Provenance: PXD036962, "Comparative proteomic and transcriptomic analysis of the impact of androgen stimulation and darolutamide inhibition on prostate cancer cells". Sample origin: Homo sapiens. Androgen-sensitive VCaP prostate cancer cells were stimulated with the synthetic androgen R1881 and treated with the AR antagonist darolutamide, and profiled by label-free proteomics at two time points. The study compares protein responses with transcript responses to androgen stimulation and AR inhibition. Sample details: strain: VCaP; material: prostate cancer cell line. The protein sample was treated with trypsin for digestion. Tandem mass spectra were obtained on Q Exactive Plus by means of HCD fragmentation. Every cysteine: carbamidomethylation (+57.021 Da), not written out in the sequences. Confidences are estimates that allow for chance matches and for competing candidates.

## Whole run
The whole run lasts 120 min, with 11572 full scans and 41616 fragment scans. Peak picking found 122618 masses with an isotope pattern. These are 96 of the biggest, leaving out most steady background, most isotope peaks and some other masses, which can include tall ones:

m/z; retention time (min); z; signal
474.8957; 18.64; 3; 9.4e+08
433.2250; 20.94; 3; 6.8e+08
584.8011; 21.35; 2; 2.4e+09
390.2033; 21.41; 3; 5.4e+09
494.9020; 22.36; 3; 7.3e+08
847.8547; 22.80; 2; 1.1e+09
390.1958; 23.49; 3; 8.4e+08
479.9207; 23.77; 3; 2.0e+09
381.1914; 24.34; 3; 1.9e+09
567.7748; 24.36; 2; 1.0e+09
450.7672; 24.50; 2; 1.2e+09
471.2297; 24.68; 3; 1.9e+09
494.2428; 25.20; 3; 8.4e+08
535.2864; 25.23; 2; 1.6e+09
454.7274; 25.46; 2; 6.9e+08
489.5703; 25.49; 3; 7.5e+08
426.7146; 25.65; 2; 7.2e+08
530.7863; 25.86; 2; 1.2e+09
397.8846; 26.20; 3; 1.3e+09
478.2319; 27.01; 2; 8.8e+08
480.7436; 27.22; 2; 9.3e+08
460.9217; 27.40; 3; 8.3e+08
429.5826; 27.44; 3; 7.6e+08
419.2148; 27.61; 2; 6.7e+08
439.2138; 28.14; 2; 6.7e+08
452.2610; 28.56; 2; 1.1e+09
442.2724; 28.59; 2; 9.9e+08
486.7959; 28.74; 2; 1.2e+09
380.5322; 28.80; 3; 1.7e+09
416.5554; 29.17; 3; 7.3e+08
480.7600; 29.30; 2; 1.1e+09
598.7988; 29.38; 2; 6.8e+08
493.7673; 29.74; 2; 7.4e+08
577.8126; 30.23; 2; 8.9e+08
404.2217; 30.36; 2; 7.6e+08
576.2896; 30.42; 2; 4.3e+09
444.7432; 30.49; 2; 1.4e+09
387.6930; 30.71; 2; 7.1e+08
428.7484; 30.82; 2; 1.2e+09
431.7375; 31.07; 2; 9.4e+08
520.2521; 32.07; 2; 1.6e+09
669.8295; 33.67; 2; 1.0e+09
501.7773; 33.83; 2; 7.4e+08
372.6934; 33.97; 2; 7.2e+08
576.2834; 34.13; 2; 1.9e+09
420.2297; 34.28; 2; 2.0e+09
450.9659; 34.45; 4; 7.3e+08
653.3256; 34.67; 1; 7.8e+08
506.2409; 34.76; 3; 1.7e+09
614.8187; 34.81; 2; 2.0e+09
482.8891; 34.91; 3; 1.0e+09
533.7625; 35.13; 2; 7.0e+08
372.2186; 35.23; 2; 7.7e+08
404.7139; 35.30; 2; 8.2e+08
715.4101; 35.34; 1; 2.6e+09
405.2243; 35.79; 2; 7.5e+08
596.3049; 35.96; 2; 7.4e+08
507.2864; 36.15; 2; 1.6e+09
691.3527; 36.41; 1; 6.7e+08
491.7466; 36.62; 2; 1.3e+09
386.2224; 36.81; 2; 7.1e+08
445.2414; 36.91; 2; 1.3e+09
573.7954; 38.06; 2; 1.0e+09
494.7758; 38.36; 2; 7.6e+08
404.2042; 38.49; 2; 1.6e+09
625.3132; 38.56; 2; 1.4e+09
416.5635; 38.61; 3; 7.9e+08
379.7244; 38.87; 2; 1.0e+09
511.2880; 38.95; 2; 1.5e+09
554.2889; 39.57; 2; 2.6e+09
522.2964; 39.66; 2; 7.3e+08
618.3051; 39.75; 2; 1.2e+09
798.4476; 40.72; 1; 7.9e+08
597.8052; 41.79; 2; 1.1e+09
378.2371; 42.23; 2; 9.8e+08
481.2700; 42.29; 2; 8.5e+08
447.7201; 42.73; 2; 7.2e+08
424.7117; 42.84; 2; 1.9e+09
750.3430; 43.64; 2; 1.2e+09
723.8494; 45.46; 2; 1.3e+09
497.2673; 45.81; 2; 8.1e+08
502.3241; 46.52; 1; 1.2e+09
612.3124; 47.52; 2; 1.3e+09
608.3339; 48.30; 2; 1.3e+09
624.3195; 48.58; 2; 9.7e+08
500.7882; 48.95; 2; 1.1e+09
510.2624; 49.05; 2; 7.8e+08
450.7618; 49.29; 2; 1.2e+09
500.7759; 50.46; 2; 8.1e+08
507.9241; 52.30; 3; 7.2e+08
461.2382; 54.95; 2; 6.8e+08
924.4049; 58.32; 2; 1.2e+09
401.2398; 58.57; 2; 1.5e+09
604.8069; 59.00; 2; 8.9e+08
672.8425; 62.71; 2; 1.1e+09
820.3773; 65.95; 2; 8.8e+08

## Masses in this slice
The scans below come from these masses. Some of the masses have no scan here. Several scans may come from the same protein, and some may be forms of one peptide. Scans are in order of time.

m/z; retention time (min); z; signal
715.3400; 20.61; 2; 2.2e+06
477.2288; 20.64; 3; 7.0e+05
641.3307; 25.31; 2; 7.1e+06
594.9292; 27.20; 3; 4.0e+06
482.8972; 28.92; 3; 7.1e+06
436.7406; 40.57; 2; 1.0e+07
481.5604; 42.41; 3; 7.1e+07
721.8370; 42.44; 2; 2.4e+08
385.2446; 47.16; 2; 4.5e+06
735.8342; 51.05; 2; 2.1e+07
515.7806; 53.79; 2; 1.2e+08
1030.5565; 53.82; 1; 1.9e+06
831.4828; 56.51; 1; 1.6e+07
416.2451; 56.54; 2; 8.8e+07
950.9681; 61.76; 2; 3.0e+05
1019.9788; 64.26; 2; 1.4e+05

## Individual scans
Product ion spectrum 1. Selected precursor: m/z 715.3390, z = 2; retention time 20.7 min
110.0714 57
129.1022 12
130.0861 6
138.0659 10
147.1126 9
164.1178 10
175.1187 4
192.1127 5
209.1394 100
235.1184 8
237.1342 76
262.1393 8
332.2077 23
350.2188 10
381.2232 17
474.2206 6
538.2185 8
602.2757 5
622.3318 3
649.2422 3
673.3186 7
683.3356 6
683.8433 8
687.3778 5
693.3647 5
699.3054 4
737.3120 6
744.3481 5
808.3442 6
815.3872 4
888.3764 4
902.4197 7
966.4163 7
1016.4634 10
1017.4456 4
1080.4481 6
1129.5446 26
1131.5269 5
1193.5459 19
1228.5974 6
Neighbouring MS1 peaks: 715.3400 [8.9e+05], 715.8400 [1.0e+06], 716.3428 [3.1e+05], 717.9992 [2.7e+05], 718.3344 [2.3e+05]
Interpreted peaks: Imm-H (110.0714), y1-H2O+ (129.1022), y1-NH3+ (130.0861), y1+ (147.1126), a2+ (209.1394), b2+ (237.1342), y2+ (262.1393), b3-H2O+ (332.2077), b3+ (350.2188), y4-CH4SO+ (474.2206), y4+ (538.2185), y5-CH4SO+ (602.2757), b6+ (622.3318), y5-NH3+ (649.2422), y6-CH4SO+ (673.3186), precursor-CH4SO++ (683.3356), precursor-CH4SO++ iso1 (683.8433), b7+ (693.3647), y6+ (737.3120), y7-CH4SO+ (744.3481), y7+ (808.3442), y8-CH4SO+ (815.3872), y9-CH4SO+ (902.4197), y9+ (966.4163), y10-CH4SO+ (1016.4634), y10+ (1080.4481), y11-CH4SO+ (1129.5446), y11+ (1193.5459)
Suggested sequence: HVINSAAAQM[Oxidation]EDK (secure)
From: Maestro heat-like repeat-containing protein family member 1 (MROH1, Q8NDA8)

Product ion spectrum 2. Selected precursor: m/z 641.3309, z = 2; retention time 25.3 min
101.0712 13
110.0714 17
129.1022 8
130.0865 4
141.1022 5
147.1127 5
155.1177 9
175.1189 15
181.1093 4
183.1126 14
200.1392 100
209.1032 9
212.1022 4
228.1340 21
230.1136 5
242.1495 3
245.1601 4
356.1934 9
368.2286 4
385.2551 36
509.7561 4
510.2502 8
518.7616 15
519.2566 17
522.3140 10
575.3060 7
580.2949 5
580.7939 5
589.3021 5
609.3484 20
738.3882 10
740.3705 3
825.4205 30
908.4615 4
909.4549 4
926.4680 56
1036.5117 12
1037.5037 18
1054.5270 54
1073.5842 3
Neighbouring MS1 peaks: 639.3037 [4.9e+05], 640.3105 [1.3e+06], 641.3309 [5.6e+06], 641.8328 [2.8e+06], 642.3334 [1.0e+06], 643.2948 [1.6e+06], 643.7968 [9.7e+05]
Interpreted peaks: Imm-Q (101.0712), Imm-H (110.0714), y1+ (175.1189), a2+ (200.1392), int(QT-H2O) (212.1022), b2+ (228.1340), int(QT) (230.1136), int(IQ) (242.1495), b3+ (356.1934), y3-NH3+ (368.2286), y3+ (385.2551), y9-H2O++ (518.7616), y9-NH3++ (519.2566), y4+ (522.3140), y10-H2O++ (575.3060), y5+ (609.3484), y6+ (738.3882), y7+ (825.4205), y8-H2O+ (908.4615), y8+ (926.4680), y9-H2O+ (1036.5117), y9-NH3+ (1037.5037), y9+ (1054.5270)
Suggested sequence: NIQTSESHPLR (secure)
From: Receptor-type tyrosine-protein phosphatase eta (PTPRJ, Q12913)

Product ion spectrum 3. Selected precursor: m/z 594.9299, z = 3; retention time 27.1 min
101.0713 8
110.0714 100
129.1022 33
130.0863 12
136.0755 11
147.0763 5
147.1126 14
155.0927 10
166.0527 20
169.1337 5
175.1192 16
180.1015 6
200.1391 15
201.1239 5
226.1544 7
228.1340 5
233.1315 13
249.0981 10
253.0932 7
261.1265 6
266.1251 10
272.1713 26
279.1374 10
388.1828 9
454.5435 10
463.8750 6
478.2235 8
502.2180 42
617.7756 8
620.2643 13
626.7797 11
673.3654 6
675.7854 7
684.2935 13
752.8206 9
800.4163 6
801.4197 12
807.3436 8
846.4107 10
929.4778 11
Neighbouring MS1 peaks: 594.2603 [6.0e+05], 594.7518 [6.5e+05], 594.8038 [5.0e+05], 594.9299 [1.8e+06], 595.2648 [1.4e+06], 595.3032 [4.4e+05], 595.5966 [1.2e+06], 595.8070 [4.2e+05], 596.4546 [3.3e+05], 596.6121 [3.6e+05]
Interpreted peaks: Imm-Q (101.0713), Imm-H (110.0714), y1+ (166.0527), b2-NH3+ (249.0981), y2-H2O+ (261.1265), b2+ (266.1251), y2+ (279.1374), b11-H2O++ (617.7756), b11++ (626.7797), b13++ (752.8206)
Suggested sequence: HQSLRPDEDSSHDLM[Oxidation] (favoured)
From: Isoform 2 of Kallikrein-2 (KLK2, P20151-2) (or a close relative), if the peptide is right

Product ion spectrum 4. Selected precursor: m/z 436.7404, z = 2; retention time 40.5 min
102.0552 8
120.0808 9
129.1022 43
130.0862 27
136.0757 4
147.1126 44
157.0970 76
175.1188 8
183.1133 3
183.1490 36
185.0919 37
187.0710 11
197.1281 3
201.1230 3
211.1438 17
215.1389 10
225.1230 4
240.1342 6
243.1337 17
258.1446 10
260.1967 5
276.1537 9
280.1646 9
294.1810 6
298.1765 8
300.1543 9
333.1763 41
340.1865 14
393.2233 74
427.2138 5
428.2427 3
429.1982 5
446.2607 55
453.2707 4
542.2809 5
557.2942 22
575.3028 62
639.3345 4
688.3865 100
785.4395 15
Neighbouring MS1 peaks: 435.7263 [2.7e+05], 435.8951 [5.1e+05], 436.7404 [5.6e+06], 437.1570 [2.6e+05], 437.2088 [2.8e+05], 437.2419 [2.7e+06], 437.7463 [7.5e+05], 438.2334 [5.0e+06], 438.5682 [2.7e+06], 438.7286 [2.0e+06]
Interpreted peaks: Imm-E (102.0552), y1-H2O+ (129.1022), y1-NH3+ (130.0862), y1+ (147.1126), a2+ (157.0970), int(PL-CO) (183.1490), b2+ (185.0919), int(GE) (187.0710), int(PL) (211.1438), int(LE-CO) (215.1389), int(LE-H2O) (225.1230), int(LE) (243.1337), y2-H2O+ (258.1446), y2+ (276.1537), b3-H2O+ (280.1646), b3+ (298.1765), int(ELG) (300.1543), y3+ (333.1763), int(PLE) (340.1865), y7++ (393.2233), b4+ (427.2138), int(ELGE) (429.1982), y4+ (446.2607), int(PLEL) (453.2707), y5-H2O+ (557.2942), y5+ (575.3028), int(PLELGE) (639.3345), y6+ (688.3865), y7+ (785.4395)
Suggested sequence: SPLELGEK (secure)
From: NGFI-A-binding protein 2 (NAB2, Q15742)

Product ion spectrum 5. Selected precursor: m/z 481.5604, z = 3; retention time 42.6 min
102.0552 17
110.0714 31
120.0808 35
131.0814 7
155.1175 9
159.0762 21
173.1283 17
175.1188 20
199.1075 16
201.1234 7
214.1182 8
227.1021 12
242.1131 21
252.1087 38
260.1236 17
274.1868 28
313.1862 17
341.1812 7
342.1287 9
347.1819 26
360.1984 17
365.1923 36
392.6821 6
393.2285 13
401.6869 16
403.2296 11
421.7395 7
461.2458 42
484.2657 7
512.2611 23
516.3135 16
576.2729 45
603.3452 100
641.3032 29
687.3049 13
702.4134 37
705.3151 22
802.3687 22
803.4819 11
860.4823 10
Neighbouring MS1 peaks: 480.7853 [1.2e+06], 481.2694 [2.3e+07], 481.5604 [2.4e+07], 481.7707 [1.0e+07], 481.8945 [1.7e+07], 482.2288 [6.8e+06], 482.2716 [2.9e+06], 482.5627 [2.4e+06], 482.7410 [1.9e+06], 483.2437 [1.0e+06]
Interpreted peaks: Imm-E (102.0552), Imm-H (110.0714), Imm-F (120.0808), y1+ (175.1188), int(EP-CO) (199.1075), int(EP) (227.1021), b2+ (252.1087), int(PED) (342.1287), b3-H2O+ (347.1819), y3+ (360.1984), b3+ (365.1923), y7-H2O++ (392.6821), y7++ (401.6869), y4+ (461.2458), a4+ (484.2657), b4+ (512.2611), y5+ (576.2729), b5+ (641.3032), y6-H2O+ (687.3049), y6+ (705.3151), y7+ (802.3687)
Suggested sequence: HNLFEPEDTGQR (secure)
From: Isoform 2 of Kallikrein-2 (KLK2, P20151-2) (or a close relative)
Probable second peptide in the scan: TGTVSLEVR/2 at m/z 481.27, with b2+ (159.0762), b3+ (260.1236), y2+ (274.1868), y3+ (403.2296), y4+ (516.3135), y5+ (603.3452), y6+ (702.4134), y8+ (860.4823)

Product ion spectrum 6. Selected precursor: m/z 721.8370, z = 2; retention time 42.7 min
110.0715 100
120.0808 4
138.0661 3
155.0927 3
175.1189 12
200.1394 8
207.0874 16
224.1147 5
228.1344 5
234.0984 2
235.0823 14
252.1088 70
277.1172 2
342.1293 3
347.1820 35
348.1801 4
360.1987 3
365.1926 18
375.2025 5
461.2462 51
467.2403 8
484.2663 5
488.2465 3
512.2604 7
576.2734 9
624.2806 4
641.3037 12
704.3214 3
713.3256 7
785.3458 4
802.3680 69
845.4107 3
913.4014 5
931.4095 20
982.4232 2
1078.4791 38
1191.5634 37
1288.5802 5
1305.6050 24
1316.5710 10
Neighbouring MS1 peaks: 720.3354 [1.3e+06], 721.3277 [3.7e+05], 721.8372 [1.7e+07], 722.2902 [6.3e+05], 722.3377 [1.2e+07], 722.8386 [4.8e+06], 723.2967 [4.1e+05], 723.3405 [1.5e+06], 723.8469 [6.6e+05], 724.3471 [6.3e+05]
The same neutral mass as scan 5, in a different charge state and at about the same time. Shared peaks include that scan's b3+, b4+, b5+, y1+, y3+, y4+, y5+ and y7+.
Interpreted peaks: Imm-H (110.0715), Imm-F (120.0808), y1+ (175.1189), int(NL-CO) (200.1394), a2+ (224.1147), int(NL) (228.1344), b2-H2O+ (234.0984), b2-NH3+ (235.0823), b2+ (252.1088), int(FE) (277.1172), int(PED) (342.1293), b3-H2O+ (347.1820), y3+ (360.1987), b3+ (365.1926), int(NLF) (375.2025), y4+ (461.2462), a4+ (484.2663), b4+ (512.2604), y5+ (576.2734), b5-NH3+ (624.2806), b5+ (641.3037), precursor-NH3++ (713.3256), y7-NH3+ (785.3458), y7+ (802.3680), y8-H2O+ (913.4014), y8+ (931.4095), b8+ (982.4232), y9+ (1078.4791), y10+ (1191.5634), y11-NH3+ (1288.5802), y11+ (1305.6050)
Suggested sequence: HNLFEPEDTGQR (secure)
From: Isoform 2 of Kallikrein-2 (KLK2, P20151-2) (or a close relative)

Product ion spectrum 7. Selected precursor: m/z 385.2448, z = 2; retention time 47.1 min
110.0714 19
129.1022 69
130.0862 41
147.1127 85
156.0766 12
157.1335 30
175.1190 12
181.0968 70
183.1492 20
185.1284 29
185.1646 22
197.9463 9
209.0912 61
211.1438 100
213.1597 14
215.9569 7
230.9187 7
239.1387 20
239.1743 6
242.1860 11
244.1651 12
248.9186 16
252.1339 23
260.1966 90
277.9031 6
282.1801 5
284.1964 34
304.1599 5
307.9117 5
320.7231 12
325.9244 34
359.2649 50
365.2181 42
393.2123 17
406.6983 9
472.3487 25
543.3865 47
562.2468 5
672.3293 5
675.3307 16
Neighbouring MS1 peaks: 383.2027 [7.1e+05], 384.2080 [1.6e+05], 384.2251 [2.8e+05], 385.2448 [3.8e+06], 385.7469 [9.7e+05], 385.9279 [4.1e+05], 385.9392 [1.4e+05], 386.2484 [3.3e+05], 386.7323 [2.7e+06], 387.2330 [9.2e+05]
Interpreted peaks: y1-H2O+ (129.1022), y1-NH3+ (130.0862), y1+ (147.1127), b2-H2O+ (209.0912), y2-H2O+ (242.1860), y2+ (260.1966), int(PAL) (282.1801), int(ALV) (284.1964), y6++ (320.7231), y3+ (359.2649), b4-H2O+ (393.2123), y4+ (472.3487), y5+ (543.3865)
Suggested sequence: EPALVLK (secure)
From: Receptor-type tyrosine-protein phosphatase eta (PTPRJ, Q12913)

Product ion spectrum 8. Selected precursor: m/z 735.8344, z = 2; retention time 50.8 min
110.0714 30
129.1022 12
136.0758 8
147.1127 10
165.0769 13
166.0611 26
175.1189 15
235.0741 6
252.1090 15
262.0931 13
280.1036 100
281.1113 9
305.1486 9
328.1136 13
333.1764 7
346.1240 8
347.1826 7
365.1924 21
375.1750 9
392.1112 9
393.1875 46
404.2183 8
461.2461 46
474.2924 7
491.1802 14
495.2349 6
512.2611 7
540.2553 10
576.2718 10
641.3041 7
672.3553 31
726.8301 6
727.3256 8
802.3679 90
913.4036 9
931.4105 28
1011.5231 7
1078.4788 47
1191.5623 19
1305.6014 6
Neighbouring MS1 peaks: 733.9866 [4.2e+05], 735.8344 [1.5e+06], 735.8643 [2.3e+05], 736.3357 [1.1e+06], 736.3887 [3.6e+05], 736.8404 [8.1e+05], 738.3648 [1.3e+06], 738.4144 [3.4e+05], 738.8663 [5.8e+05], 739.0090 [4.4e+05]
Compared with scan 6, the neutral mass is about 27.99 Da heavier. The peaks in common include that scan's y1+, y4+, y5+, y7+, y8+, y9+, y10+ and y11+. Shifted by that mass: that scan's b2+ to 280.1036, b3+ to 393.1875, b4+ to 540.2553.
Interpreted peaks: Imm-H (110.0714), b1+ (166.0611), y1+ (175.1189), a2+ (252.1090), b2-H2O+ (262.0931), b2+ (280.1036), int(EDT-H2O) (328.1136), int(EDT) (346.1240), a3+ (365.1924), b3-H2O+ (375.1750), b3+ (393.1875), y4+ (461.2461), a4+ (512.2611), b4+ (540.2553), y5+ (576.2718), precursor-H2O++ (726.8301), precursor-NH3++ (727.3256), y7+ (802.3679), y8-H2O+ (913.4036), y8+ (931.4105), y9+ (1078.4788), y10+ (1191.5623), y11+ (1305.6014)
Suggested sequence: [Formyl]-HNLFEPEDTGQR (probable)
From: Isoform 2 of Kallikrein-2 (KLK2, P20151-2) (or a close relative)

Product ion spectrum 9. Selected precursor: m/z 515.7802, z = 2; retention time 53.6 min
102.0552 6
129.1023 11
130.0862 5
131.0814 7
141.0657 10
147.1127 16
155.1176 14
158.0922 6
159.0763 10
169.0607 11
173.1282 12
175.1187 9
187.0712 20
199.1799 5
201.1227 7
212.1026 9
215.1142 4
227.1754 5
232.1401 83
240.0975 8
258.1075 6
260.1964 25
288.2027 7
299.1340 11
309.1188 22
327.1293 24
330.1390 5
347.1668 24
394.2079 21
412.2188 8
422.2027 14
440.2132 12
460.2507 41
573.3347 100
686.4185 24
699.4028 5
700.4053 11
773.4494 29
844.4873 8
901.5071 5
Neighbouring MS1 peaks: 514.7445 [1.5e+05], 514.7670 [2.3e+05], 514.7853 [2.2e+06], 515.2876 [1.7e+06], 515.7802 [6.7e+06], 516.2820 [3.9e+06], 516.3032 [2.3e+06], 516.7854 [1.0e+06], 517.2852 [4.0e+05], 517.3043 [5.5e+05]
Interpreted peaks: a1+ (102.0552), y1-NH3+ (158.0922), a2+ (159.0763), b2-H2O+ (169.0607), int(SI-CO) (173.1282), y1+ (175.1187), b2+ (187.0712), int(IL-CO) (199.1799), int(SI) (201.1227), y2-NH3+ (215.1142), int(IL) (227.1754), y2+ (232.1401), b3-H2O+ (240.0975), b3+ (258.1075), b4-H2O+ (327.1293), y3-NH3+ (330.1390), y3+ (347.1668), b5-H2O+ (440.2132), y4+ (460.2507), y5+ (573.3347), y6+ (686.4185), y7+ (773.4494), y8+ (844.4873), y9+ (901.5071)
Suggested sequence: EGASILLDGR (secure)
From: Methylmalonate-semialdehyde/malonate-semialdehyde dehydrogenase [acylating], mitochondrial (ALDH6A1, Q02252)

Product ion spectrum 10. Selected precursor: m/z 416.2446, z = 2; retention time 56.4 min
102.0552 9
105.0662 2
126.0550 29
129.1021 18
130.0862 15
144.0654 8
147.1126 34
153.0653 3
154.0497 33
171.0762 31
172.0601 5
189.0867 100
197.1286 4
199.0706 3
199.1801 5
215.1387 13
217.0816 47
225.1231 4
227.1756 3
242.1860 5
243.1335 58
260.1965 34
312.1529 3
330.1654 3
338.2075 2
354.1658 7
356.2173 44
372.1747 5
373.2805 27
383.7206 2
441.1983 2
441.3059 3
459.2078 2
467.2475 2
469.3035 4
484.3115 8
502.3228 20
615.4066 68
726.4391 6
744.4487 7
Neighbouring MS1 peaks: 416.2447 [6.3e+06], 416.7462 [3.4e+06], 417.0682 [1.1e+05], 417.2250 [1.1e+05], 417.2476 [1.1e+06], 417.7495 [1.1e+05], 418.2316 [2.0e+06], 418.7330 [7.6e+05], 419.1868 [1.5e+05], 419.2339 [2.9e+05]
Interpreted peaks: Imm-E (102.0552), y1-H2O+ (129.1021), y1-NH3+ (130.0862), y1+ (147.1126), a2+ (189.0867), b2-H2O+ (199.0706), int(LL-CO) (199.1801), int(EL-CO) (215.1387), b2+ (217.0816), int(EL-H2O) (225.1231), int(LL) (227.1756), y2-H2O+ (242.1860), int(EL) (243.1335), y2+ (260.1965), b3-H2O+ (312.1529), b3+ (330.1654), int(LEL-H2O) (338.2075), int(ELE-H2O) (354.1658), int(LEL) (356.2173), int(ELE) (372.1747), y3+ (373.2805), b4-H2O+ (441.1983), b4+ (459.2078), int(LELL) (469.3035), y4-H2O+ (484.3115), y4+ (502.3228), y5+ (615.4066), y6-H2O+ (726.4391), y6+ (744.4487)
Suggested sequence: SELELLK (probable)
From: Xaa-Arg dipeptidase (PM20D2, Q8IYS1) (or a close relative)

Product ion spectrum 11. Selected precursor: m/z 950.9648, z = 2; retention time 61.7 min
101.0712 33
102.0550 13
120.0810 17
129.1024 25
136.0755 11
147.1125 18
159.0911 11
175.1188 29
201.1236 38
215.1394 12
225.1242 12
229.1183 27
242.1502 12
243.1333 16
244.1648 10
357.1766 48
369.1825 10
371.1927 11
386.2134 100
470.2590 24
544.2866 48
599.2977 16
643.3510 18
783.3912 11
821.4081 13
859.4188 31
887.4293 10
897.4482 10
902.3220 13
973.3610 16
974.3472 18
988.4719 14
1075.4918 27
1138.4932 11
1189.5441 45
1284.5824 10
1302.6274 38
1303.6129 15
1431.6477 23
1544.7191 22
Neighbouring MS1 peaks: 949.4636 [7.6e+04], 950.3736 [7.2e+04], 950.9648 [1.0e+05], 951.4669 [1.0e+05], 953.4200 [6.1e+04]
Interpreted peaks: Imm-Q (101.0712), Imm-E (102.0550), y1+ (175.1188), a2+ (201.1236), int(LE-CO) (215.1394), int(LE-H2O) (225.1242), b2+ (229.1183), int(LQ) (242.1502), int(LE) (243.1333), b3+ (357.1766), y4-NH3+ (369.1825), int(QLE) (371.1927), y4+ (386.2134), b4+ (470.2590), y6+ (544.2866), b5+ (599.2977), y7+ (643.3510), y9+ (859.4188), y10+ (988.4719), y11+ (1075.4918), y12+ (1189.5441), y13+ (1302.6274)
Suggested sequence: DLQLELNSESEVGTPGGR (secure)
From: DNA-binding protein inhibitor ID-1 (ID1, P41134)

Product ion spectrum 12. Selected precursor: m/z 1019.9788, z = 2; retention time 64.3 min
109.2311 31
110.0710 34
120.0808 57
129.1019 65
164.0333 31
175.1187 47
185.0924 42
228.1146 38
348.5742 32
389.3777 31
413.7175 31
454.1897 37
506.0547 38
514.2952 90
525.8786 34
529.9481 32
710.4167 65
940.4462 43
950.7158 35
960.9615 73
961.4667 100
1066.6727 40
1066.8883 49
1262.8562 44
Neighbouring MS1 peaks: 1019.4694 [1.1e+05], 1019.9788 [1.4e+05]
Interpreted peaks: nothing assigned
Suggested sequence: no confident match

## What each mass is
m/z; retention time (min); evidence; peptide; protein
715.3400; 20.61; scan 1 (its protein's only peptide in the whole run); HVINSAAAQM[Oxidation]EDK; MROH1 (rests on one peptide)
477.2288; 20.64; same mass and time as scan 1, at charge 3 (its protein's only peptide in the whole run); HVINSAAAQM[Oxidation]EDK; MROH1 (rests on one peptide)
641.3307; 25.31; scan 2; NIQTSESHPLR; PTPRJ
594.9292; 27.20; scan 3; HQSLRPDEDSSHDLM[Oxidation] (uncertain); KLK2 (or a close relative), if the peptide is right
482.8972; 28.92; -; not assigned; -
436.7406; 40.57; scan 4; SPLELGEK; NAB2
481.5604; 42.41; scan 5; HNLFEPEDTGQR; KLK2 (or a close relative)
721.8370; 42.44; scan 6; HNLFEPEDTGQR; KLK2 (or a close relative)
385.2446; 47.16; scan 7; EPALVLK; PTPRJ
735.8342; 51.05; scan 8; [Formyl]-HNLFEPEDTGQR; KLK2 (or a close relative)
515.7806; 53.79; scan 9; EGASILLDGR; ALDH6A1
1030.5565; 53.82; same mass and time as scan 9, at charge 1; EGASILLDGR; ALDH6A1
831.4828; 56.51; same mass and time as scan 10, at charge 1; SELELLK; PM20D2 (or a close relative)
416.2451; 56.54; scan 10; SELELLK; PM20D2 (or a close relative)
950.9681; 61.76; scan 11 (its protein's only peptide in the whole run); DLQLELNSESEVGTPGGR; ID1 (rests on one peptide)
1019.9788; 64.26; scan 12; not assigned; -

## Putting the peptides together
- Scans 2 and 7: 2 peptides of Receptor-type tyrosine-protein phosphatase eta (PTPRJ, Q12913). These scans cover residues 733-739 and 1186-1196 of its 1337 residues.